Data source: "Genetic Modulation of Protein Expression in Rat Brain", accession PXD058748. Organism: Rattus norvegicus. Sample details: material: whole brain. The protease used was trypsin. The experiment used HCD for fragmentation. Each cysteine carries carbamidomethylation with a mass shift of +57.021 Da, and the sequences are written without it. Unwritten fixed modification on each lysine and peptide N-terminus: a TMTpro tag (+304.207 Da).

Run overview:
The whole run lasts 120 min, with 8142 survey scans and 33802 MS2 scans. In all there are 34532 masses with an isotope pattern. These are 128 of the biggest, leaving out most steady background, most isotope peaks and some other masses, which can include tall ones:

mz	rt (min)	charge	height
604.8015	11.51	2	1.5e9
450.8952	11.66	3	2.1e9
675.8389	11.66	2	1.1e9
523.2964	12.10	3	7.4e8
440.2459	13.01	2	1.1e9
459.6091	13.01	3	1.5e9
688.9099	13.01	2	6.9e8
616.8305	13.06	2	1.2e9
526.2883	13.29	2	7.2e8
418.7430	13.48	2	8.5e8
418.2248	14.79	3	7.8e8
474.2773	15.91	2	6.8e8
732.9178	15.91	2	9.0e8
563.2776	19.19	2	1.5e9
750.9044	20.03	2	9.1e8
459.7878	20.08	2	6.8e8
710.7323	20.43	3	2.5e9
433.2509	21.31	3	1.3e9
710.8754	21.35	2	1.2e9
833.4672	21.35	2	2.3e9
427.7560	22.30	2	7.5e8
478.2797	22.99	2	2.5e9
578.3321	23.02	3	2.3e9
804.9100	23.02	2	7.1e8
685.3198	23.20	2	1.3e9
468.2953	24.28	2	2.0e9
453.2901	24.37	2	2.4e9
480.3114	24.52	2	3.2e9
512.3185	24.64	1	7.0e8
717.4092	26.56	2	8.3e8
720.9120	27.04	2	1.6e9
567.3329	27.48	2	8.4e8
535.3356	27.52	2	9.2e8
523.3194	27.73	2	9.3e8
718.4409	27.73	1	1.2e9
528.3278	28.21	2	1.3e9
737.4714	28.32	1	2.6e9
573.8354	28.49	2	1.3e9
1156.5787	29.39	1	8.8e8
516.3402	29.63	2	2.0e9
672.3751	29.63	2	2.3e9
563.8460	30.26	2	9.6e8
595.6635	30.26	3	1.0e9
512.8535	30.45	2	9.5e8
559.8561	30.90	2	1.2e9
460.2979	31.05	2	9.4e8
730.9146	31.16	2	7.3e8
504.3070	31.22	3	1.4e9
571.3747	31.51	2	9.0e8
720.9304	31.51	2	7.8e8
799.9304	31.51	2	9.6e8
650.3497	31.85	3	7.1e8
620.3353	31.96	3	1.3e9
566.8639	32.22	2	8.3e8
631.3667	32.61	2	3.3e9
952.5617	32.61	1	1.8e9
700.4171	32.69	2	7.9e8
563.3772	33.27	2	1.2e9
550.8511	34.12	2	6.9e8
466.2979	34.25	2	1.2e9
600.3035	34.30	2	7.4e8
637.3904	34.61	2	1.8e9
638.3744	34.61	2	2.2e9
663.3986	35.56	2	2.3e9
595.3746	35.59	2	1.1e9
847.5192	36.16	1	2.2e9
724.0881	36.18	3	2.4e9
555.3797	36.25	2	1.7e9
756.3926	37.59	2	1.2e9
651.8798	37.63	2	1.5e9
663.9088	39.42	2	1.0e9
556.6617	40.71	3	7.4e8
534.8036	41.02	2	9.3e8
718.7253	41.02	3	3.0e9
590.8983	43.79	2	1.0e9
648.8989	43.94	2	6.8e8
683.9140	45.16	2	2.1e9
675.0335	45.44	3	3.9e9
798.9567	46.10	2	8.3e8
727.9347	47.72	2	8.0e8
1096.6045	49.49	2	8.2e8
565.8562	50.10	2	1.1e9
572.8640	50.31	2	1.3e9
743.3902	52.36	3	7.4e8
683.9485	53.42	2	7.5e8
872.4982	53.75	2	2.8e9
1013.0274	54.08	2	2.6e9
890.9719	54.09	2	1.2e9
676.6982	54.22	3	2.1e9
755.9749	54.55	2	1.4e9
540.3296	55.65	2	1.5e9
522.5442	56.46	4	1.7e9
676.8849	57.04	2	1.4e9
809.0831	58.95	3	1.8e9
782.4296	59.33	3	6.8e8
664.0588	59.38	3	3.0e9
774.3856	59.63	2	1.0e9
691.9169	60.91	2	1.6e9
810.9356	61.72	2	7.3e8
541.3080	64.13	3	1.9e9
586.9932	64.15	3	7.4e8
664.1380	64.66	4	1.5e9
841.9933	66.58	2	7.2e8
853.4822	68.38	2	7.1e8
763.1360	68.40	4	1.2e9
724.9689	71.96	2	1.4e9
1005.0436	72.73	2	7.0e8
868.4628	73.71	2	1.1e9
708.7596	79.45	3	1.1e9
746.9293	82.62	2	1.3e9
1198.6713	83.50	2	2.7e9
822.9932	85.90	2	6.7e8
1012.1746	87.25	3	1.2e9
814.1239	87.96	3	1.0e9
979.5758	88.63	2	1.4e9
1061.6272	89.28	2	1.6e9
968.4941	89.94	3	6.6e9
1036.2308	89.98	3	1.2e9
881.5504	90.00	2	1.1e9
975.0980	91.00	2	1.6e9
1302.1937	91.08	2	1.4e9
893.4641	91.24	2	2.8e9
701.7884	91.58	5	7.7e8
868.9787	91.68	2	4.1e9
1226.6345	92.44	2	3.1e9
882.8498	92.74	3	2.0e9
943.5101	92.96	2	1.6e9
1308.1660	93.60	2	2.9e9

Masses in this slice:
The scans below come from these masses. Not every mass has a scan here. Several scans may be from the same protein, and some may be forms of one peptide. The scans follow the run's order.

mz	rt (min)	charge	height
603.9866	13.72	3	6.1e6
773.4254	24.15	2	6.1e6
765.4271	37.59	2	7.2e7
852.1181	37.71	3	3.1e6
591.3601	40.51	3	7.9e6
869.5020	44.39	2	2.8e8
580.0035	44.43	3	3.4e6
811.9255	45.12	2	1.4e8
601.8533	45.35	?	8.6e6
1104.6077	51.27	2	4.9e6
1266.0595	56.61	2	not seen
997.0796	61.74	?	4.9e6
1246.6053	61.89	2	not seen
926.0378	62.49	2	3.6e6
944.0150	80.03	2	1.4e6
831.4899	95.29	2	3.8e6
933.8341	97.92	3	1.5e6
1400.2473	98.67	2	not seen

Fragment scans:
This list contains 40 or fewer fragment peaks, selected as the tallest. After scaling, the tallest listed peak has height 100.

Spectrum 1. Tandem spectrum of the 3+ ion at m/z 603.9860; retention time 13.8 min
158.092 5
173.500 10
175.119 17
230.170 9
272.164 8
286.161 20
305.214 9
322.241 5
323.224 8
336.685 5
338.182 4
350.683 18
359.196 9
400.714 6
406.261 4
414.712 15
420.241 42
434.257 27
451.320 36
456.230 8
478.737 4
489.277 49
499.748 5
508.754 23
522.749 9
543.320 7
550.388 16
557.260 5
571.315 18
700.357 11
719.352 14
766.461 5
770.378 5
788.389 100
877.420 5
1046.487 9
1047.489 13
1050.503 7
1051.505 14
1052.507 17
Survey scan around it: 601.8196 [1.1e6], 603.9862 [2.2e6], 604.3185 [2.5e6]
Labelled peaks: 451.320 is y1 +K, 550.388 is y2 +V, 766.461 is y4 +SE, 434.257 is b1 +E, 571.315 is b2 +H, 286.161 is b2^2, 700.357 is b3 +E, 350.683 is b3^2, 414.712 is b4^2 +Q, 522.749 is b6^2 +TD, 456.230 is b5-18^2, 557.260 is b7-18^2, 406.261 is a1, 543.320 is a2, 305.214 is cleaved tag
Hits:
- EHEQTDSEVK - very strong

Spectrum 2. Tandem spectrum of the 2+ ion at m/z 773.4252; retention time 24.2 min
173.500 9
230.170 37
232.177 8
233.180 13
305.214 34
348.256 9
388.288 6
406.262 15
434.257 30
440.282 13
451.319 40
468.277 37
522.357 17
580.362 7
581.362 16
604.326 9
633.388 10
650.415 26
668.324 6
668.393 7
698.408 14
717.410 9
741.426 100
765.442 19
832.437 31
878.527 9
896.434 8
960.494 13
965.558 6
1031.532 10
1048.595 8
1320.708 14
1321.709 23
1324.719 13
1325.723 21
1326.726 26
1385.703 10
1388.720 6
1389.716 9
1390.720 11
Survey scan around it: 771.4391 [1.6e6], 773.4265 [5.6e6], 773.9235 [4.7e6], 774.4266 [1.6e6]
Labelled peaks: 451.319 is y1 +K, 522.357 is y2 +A, 650.415 is y3 +Q, 765.442 is y4 +D, 878.527 is y5 +I, 965.558 is y6 +S, 434.257 is b1 +E, 668.324 is b3 +M(+15.99)S, 896.434 is b5 +ID, 633.388 is y3-17, 1048.595 is y7-64, 604.326 is b3-64, 717.410 is b4-64, 832.437 is b5-64, 960.494 is b6-64, 1031.532 is b7-64, 406.262 is a1, 741.426 is precursor-64^2, 305.214 is cleaved tag
Hits:
- EM(+15.99)SIDQAK - very strong

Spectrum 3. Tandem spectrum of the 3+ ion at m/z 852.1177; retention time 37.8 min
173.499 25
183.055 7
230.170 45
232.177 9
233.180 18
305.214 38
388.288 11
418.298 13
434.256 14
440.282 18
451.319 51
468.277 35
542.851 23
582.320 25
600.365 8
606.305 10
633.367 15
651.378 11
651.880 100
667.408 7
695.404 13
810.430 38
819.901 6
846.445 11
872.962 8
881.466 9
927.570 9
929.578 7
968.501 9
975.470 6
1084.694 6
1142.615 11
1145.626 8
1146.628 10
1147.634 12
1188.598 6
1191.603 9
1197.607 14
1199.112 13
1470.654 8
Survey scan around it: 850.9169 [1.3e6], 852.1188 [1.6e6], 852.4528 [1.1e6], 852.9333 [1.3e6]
Labelled peaks: 451.319 is y1 +K, 1084.694 is y4 +SNK, 542.851 is y4^2, 600.365 is y5^2 +D, 872.962 is y10^2, 468.277 is b1 +Y, 582.320 is b2 +N, 695.404 is b3 +L, 810.430 is b4 +D, 881.466 is b5 +A, 968.501 is b6 +S, 1470.654 is b10, 440.282 is a1, 667.408 is a3, 846.445 is precursor-17^3, 305.214 is cleaved tag
Hits:
- YNLDASEEEDSNKK - very strong

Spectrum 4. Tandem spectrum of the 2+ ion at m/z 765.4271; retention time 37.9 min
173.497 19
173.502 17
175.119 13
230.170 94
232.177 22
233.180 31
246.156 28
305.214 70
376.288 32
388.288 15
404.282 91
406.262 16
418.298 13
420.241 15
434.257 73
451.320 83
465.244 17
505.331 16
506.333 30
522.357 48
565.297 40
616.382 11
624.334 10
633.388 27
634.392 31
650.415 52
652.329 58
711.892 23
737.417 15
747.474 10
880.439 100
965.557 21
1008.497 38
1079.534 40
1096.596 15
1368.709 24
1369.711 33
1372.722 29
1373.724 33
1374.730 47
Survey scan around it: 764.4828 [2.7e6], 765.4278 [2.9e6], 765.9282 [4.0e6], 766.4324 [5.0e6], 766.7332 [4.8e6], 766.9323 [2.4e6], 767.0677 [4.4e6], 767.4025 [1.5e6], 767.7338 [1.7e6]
Against scan 2, this peptide measures about 16.00 Da lighter. Recurring here: that scan's b1, y1, y2, y3 and y6. Moved by the same mass: that scan's b3 to 652.329, b5 to 880.439.
Labelled peaks: 451.320 is y1 +K, 522.357 is y2 +A, 650.415 is y3 +Q, 965.557 is y6 +SID, 1096.596 is y7 +M, 434.257 is b1 +E, 565.297 is b2 +M, 652.329 is b3 +S, 880.439 is b5 +ID, 1008.497 is b6 +Q, 1079.534 is b7 +A, 505.331 is y2-17, 633.388 is y3-17, 406.262 is a1, 624.334 is a3, 305.214 is cleaved tag
Hits:
- EMSIDQAK - very strong

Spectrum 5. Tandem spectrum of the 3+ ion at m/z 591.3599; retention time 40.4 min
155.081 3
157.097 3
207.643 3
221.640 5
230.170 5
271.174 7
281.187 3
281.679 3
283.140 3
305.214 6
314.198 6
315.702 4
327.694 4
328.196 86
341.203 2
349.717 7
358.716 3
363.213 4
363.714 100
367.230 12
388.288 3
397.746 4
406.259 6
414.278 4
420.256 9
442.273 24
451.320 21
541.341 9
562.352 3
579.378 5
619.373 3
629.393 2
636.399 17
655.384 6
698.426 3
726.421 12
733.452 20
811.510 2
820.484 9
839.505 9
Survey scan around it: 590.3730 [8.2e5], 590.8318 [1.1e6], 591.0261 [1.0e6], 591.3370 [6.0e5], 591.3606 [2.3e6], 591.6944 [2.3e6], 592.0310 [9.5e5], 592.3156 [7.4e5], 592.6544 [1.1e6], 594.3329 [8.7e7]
Labelled peaks: 451.320 is y1 +K, 579.378 is y2 +Q, 636.399 is y3 +G, 733.452 is y4 +P, 367.230 is y4^2, 820.484 is y5 +S, 442.273 is b1 +H, 221.640 is b1^2, 541.341 is b2 +V, 271.174 is b2^2, 655.384 is b3 +N, 328.196 is b3^2, 726.421 is b4 +A, 363.714 is b4^2, 839.505 is b5 +L, 420.256 is b5^2, 562.352 is y2-17, 281.679 is y2-17^2, 619.373 is y3-17, 358.716 is y4-17^2, 414.278 is a1, 698.426 is a4, 811.510 is a5, 155.081 is internal PG, 283.140 is internal PGQ, 305.214 is cleaved tag
Hits:
- HVNALISPGQK - very strong

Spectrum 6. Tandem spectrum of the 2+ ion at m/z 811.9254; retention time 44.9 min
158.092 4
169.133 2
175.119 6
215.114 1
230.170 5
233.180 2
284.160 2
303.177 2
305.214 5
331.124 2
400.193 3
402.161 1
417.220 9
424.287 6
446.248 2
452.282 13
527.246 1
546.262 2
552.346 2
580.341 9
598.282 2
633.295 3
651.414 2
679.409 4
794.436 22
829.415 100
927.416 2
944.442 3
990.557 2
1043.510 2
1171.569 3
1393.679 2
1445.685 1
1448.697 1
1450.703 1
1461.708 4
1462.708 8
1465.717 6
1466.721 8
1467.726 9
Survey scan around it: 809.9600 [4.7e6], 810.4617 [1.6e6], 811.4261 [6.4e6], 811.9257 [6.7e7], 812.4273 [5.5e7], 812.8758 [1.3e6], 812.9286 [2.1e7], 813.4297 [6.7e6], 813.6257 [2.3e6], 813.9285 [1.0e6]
Labelled peaks: 175.119 is y1 +R, 303.177 is y3 +AG, 417.220 is y4 +N, 546.262 is y5 +E, 633.295 is y6 +S, 829.415 is y8 +PV, 944.442 is y9 +D, 1043.510 is y10 +V, 1171.569 is y11 +Q, 452.282 is b1 +F, 580.341 is b2 +Q, 679.409 is b3 +V, 794.436 is b4 +D, 990.557 is b6 +PV, 158.092 is y1-17, 215.114 is y2-17, 400.193 is y4-17, 927.416 is y9-17, 424.287 is a1, 552.346 is a2, 651.414 is a3, 284.160 is internal PVS, 331.124 is internal SEN, 402.161 is internal SENA, 527.246 is internal PVSEN, 598.282 is internal PVSENA, 305.214 is cleaved tag
Hits:
- FQVDPVSENAGR - very strong

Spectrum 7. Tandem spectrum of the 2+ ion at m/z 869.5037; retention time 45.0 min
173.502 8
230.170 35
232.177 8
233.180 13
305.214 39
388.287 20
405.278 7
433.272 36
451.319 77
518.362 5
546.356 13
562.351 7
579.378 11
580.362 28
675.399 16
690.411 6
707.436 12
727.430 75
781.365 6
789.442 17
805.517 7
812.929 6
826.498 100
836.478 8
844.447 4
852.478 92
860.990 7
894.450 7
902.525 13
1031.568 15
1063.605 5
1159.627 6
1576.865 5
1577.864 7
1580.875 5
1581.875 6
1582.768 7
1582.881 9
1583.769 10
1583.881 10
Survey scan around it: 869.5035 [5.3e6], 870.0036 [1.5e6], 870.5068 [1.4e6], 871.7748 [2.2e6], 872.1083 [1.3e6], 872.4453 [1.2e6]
Labelled peaks: 451.319 is y1 +K, 579.378 is y2 +Q, 707.436 is y3 +Q, 836.478 is y4 +E, 1063.605 is y6 +NL, 433.272 is b1 +Q, 546.356 is b2 +L, 675.399 is b3 +E, 789.442 is b4 +N, 902.525 is b5 +L, 1031.568 is b6 +E, 1159.627 is b7 +Q, 562.351 is y2-17, 690.411 is y3-17, 405.278 is a1, 518.362 is a2, 860.990 is precursor-17^2, 305.214 is cleaved tag
Hits:
- QLENLEQQK - very strong

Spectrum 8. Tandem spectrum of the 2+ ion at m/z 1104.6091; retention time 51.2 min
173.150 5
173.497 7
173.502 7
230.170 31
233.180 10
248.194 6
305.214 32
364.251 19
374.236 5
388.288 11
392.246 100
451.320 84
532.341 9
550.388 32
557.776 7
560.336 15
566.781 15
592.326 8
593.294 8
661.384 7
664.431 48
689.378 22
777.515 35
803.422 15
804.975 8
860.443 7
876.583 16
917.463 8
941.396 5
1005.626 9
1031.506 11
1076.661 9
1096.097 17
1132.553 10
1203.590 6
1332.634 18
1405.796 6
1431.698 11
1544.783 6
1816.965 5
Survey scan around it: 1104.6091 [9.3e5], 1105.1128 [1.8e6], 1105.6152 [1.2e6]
Labelled peaks: 451.320 is y1 +K, 550.388 is y2 +V, 664.431 is y3 +N, 777.515 is y4 +L, 876.583 is y5 +V, 1005.626 is y6 +E, 1076.661 is y7 +A, 1405.796 is y11, 1816.965 is y15, 392.246 is b1 +S, 560.336 is b3 +PA, 689.378 is b4 +E, 803.422 is b5 +N, 860.443 is b6 +G, 917.463 is b7 +G, 1031.506 is b8 +N, 1132.553 is b9 +T, 1203.590 is b10 +A, 1332.634 is b11 +E, 1431.698 is b12 +V, 1544.783 is b13 +L, 364.251 is a1, 532.341 is a3, 661.384 is a4, 1096.097 is precursor-17^2, 305.214 is cleaved tag
Hits:
- SPAENGGNTAEVLNVK - very strong

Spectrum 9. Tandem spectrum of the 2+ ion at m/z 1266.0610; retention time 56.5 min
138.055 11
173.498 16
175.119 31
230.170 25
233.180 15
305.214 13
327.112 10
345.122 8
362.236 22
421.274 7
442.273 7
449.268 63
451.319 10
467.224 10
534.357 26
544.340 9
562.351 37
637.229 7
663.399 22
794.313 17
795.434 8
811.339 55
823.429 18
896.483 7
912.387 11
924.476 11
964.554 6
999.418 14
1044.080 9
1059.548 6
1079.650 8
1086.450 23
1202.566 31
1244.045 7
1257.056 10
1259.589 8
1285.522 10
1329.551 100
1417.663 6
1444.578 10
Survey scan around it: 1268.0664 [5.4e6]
Labelled peaks: 175.119 is y1 +R, 467.224 is y3 +YE, 811.339 is y6 +PSC, 912.387 is y7 +T, 999.418 is y8 +S, 1086.450 is y9 +S, 1329.551 is y11 +GW, 1444.578 is y12 +D, 362.236 is b1 +G, 449.268 is b2 +S, 562.351 is b3 +I, 663.399 is b4 +T, 823.429 is b5 +C, 924.476 is b6 +T, 1202.566 is b8 +YD, 1259.589 is b9 +G, 794.313 is y6-17, 544.340 is b3-18, 421.274 is a2, 534.357 is a3, 795.434 is a5, 896.483 is a6, 1257.056 is precursor-18^2, 327.112 is internal PSC-18, 345.122 is internal PSC, 637.229 is internal PSCYE, 305.214 is cleaved tag
Hits:
- GSITCTYDGWSSTPSCYER - very strong

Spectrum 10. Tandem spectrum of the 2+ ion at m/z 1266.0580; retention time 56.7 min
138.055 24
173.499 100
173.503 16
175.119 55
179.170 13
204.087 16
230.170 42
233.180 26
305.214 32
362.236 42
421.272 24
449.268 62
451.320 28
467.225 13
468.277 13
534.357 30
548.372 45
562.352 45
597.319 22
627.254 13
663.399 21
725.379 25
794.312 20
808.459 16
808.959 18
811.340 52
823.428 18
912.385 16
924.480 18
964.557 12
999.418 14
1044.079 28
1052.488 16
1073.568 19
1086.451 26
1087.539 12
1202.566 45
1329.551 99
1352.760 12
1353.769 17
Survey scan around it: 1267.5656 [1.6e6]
The same precursor as scan 9 and at about the same time. The peaks in common include scan 9's b8, y1, y3, y6, y7, y8, y9 and y11.
Labelled peaks: 175.119 is y1 +R, 467.225 is y3 +YE, 627.254 is y4 +C, 811.340 is y6 +PS, 912.385 is y7 +T, 999.418 is y8 +S, 1086.451 is y9 +S, 1329.551 is y11 +GW, 362.236 is b1 +G, 449.268 is b2 +S, 562.352 is b3 +I, 663.399 is b4 +T, 823.428 is b5 +C, 924.480 is b6 +T, 1087.539 is b7 +Y, 1202.566 is b8 +D, 794.312 is y6-17, 421.272 is a2, 534.357 is a3, 305.214 is cleaved tag
Hits:
- GSITCTYDGWSSTPSCYER - very strong

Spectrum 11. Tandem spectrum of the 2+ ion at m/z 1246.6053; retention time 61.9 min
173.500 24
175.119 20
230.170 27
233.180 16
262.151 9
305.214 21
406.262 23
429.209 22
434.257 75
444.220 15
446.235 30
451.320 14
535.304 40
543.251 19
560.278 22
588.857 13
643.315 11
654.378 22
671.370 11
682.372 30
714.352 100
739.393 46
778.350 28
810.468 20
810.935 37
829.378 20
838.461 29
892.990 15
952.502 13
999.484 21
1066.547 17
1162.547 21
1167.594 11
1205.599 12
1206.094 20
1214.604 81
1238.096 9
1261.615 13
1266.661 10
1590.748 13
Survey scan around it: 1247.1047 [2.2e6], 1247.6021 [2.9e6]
Labelled peaks: 175.119 is y1 +R, 262.151 is y2 +S, 446.235 is y4 +PS, 560.278 is y5 +N, 778.350 is y7 +AM(+15.99), 434.257 is b1 +E, 535.304 is b2 +T, 682.372 is b3 +F, 739.393 is b4 +G, 838.461 is b5 +V, 952.502 is b6 +N, 1066.547 is b7 +N, 1167.594 is b8 +T, 1266.661 is b9 +V, 429.209 is y4-17, 543.251 is y5-17, 643.315 is y6-64, 714.352 is y7-64, 829.378 is y8-64, 999.484 is y10-64, 1162.547 is y11-64, 1261.615 is y12-64, 1590.748 is y15-64, 406.262 is a1, 654.378 is a3, 810.468 is a5, 1214.604 is precursor-64^2, 1238.096 is precursor-17^2, 305.214 is cleaved tag
Hits:
- ETFGVNNTVYGIDAM(+15.99)NPSSR - very strong

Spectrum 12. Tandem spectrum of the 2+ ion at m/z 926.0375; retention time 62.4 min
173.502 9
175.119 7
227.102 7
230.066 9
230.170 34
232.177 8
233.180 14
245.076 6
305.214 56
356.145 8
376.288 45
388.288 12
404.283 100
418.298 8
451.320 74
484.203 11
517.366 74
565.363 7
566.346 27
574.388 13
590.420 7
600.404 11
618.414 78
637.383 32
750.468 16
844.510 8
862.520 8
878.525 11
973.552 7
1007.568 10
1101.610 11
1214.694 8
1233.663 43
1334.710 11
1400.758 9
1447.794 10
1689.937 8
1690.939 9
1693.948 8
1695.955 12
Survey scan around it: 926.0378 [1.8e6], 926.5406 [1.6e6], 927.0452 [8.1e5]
Labelled peaks: 451.320 is y1 +K, 566.346 is y2 +D, 637.383 is y3 +A, 750.468 is y4 +L, 878.525 is y5 +Q, 1007.568 is y6 +E, 1233.663 is y8 +PE, 1334.710 is y9 +T, 1447.794 is y10 +L, 404.283 is b1 +V, 517.366 is b2 +L, 618.414 is b3 +T, 844.510 is b5 +PE, 973.552 is b6 +E, 1101.610 is b7 +Q, 1214.694 is b8 +L, 1400.758 is b10 +AD, 600.404 is b3-18, 376.288 is a1, 590.420 is a3, 227.102 is internal PE, 356.145 is internal PEE, 484.203 is internal PEEQ, 305.214 is cleaved tag
Hits:
- VLTPEEQLADK - very strong

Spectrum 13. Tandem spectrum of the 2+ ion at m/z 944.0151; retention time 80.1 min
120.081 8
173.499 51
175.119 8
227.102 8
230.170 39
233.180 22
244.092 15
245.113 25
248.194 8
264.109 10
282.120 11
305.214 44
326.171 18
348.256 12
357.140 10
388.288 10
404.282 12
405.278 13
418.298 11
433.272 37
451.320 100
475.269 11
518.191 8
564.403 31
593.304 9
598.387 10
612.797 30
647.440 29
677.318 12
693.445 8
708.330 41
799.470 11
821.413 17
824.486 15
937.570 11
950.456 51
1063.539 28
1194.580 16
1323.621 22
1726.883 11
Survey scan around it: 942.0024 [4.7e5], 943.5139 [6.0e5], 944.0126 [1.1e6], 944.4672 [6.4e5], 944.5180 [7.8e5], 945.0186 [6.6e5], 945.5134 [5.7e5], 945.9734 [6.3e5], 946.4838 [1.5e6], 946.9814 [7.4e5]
Labelled peaks: 451.320 is y1 +K, 564.403 is y2 +I, 693.445 is y3 +E, 824.486 is y4 +M, 937.570 is y5 +I, 433.272 is b1 +Q, 593.304 is b2 +C, 708.330 is b3 +D, 821.413 is b4 +L, 950.456 is b5 +E, 1063.539 is b6 +I, 1194.580 is b7 +M, 1323.621 is b8 +E, 405.278 is a1, 518.191 is internal CDLE, 305.214 is cleaved tag
Hits:
- QCDLEIMEIK - very strong

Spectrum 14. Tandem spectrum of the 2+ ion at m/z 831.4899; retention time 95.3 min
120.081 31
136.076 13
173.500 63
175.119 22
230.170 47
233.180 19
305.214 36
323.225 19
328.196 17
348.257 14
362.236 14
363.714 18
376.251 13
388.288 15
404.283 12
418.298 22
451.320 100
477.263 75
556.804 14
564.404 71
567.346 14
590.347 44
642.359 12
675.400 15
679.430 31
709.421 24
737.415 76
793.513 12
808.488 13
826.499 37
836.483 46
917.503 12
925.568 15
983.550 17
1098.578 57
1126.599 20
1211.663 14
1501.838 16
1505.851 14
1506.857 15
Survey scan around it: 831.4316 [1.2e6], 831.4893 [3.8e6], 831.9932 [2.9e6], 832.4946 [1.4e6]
Labelled peaks: 451.320 is y1 +K, 564.404 is y2 +L, 679.430 is y3 +D, 826.499 is y4 +F, 925.568 is y5 +V, 362.236 is b1 +G, 477.263 is b2 +D, 590.347 is b3 +L, 737.415 is b4 +F, 836.483 is b5 +V, 983.550 is b6 +F, 1098.578 is b7 +D, 1211.663 is b8 +L, 808.488 is y4-18, 642.359 is y8-17^2, 709.421 is a4, 120.081 is immonium F, 305.214 is cleaved tag
Hits:
- GDLFVFDLK - very strong

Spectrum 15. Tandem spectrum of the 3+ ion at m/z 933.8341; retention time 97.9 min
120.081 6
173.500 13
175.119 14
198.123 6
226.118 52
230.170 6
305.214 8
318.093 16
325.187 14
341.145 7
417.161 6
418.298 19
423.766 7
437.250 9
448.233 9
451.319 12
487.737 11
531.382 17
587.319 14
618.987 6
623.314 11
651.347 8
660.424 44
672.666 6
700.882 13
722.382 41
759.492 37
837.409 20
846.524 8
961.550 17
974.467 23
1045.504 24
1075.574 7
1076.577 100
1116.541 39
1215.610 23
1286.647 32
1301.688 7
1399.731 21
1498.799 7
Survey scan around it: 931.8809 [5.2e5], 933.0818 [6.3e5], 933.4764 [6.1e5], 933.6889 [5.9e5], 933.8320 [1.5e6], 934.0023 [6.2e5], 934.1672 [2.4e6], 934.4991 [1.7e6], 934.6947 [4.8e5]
Labelled peaks: 175.119 is y1 +R, 437.250 is y3 +YV, 623.314 is y5 +GE, 722.382 is y6 +V, 837.409 is y7 +D, 974.467 is y8 +H, 487.737 is y8^2, 1045.504 is y9 +A, 1116.541 is y10 +A, 1215.610 is y11 +V, 1286.647 is y12 +A, 1399.731 is y13 +L, 1498.799 is y14 +V, 418.298 is b1 +L, 531.382 is b2 +L, 660.424 is b3 +E, 759.492 is b4 +V, 846.524 is b5 +S, 961.550 is b6 +D, 1076.577 is b7 +D, 1301.688 is b9 +PQ, 198.123 is internal PQ-28, 226.118 is internal PQ, 318.093 is internal SDD, 325.187 is internal PQV, 341.145 is internal DPQ, 417.161 is internal VSDD, 305.214 is cleaved tag
Hits:
- LLEVSDDPQVLAVAAHDVGEYVR - very strong

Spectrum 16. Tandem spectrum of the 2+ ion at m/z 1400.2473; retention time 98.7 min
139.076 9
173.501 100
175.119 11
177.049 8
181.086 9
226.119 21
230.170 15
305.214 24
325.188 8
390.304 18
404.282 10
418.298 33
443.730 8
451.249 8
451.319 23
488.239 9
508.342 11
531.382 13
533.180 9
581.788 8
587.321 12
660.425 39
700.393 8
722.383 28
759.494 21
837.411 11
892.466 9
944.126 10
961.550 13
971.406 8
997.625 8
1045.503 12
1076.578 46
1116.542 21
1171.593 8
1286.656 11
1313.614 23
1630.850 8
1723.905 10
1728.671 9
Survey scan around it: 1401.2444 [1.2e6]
Same neutral mass as scan 15, at another charge. Shared peaks include scan 15's b6, b7, y1, y6, y7, y9, y10 and y12.
Labelled peaks: 175.119 is y1 +R, 722.383 is y6, 837.411 is y7 +D, 1045.503 is y9 +AH, 1116.542 is y10 +A, 1286.656 is y12 +AV, 1723.905 is y16, 418.298 is b1 +L, 531.382 is b2 +L, 660.425 is b3 +E, 759.494 is b4 +V, 961.550 is b6 +SD, 1076.578 is b7 +D, 390.304 is a1, 226.119 is internal PQ, 325.188 is internal PQV, 305.214 is cleaved tag
Hits:
- LLEVSDDPQVLAVAAHDVGEYVR - very strong

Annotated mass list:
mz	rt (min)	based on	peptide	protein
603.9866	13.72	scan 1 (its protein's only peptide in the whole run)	EHEQTDSEVK	Trip11 (rests on one peptide)
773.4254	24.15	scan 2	EM(+15.99)SIDQAK	Slc12a2
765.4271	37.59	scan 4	EMSIDQAK	Slc12a2
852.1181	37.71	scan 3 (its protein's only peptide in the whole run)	YNLDASEEEDSNKK	Zranb2 (rests on one peptide)
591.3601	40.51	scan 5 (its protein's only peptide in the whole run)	HVNALISPGQK	Abcc8 (rests on one peptide)
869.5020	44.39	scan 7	QLENLEQQK	Atp6v1h
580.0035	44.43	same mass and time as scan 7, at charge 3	QLENLEQQK	Atp6v1h
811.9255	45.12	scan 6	FQVDPVSENAGR	Slc12a2
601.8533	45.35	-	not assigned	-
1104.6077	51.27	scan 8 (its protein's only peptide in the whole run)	SPAENGGNTAEVLNVK	Mylk (rests on one peptide)
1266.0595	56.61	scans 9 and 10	GSITCTYDGWSSTPSCYER	Cfh
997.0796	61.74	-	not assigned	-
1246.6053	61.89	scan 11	ETFGVNNTVYGIDAM(+15.99)NPSSR	Eif3j
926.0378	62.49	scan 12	VLTPEEQLADK	Eif3j
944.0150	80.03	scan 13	QCDLEIMEIK	Itsn2
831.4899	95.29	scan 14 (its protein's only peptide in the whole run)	GDLFVFDLK	Manba (rests on one peptide)
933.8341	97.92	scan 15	LLEVSDDPQVLAVAAHDVGEYVR	Atp6v1h
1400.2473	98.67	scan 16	LLEVSDDPQVLAVAAHDVGEYVR	Atp6v1h

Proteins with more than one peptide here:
- Scans 2, 4 and 6: 2 peptides of Solute carrier family 12 member 2 (Slc12a2, E9PTX9). These scans cover residues 77-88 and 825-832 of its 1203 residues.
- Scans 7, 15 and 16: 2 peptides of V-type proton ATPase subunit H (Atp6v1h, A0A8I5ZWI2). These scans cover residues 317-325 and 397-419 of its 491 residues.
- Scans 11 and 12: 2 peptides of Eukaryotic translation initiation factor 3 subunit J (Eif3j, A0JPM9). These scans cover residues 108-118 and 135-154 of its 259 residues.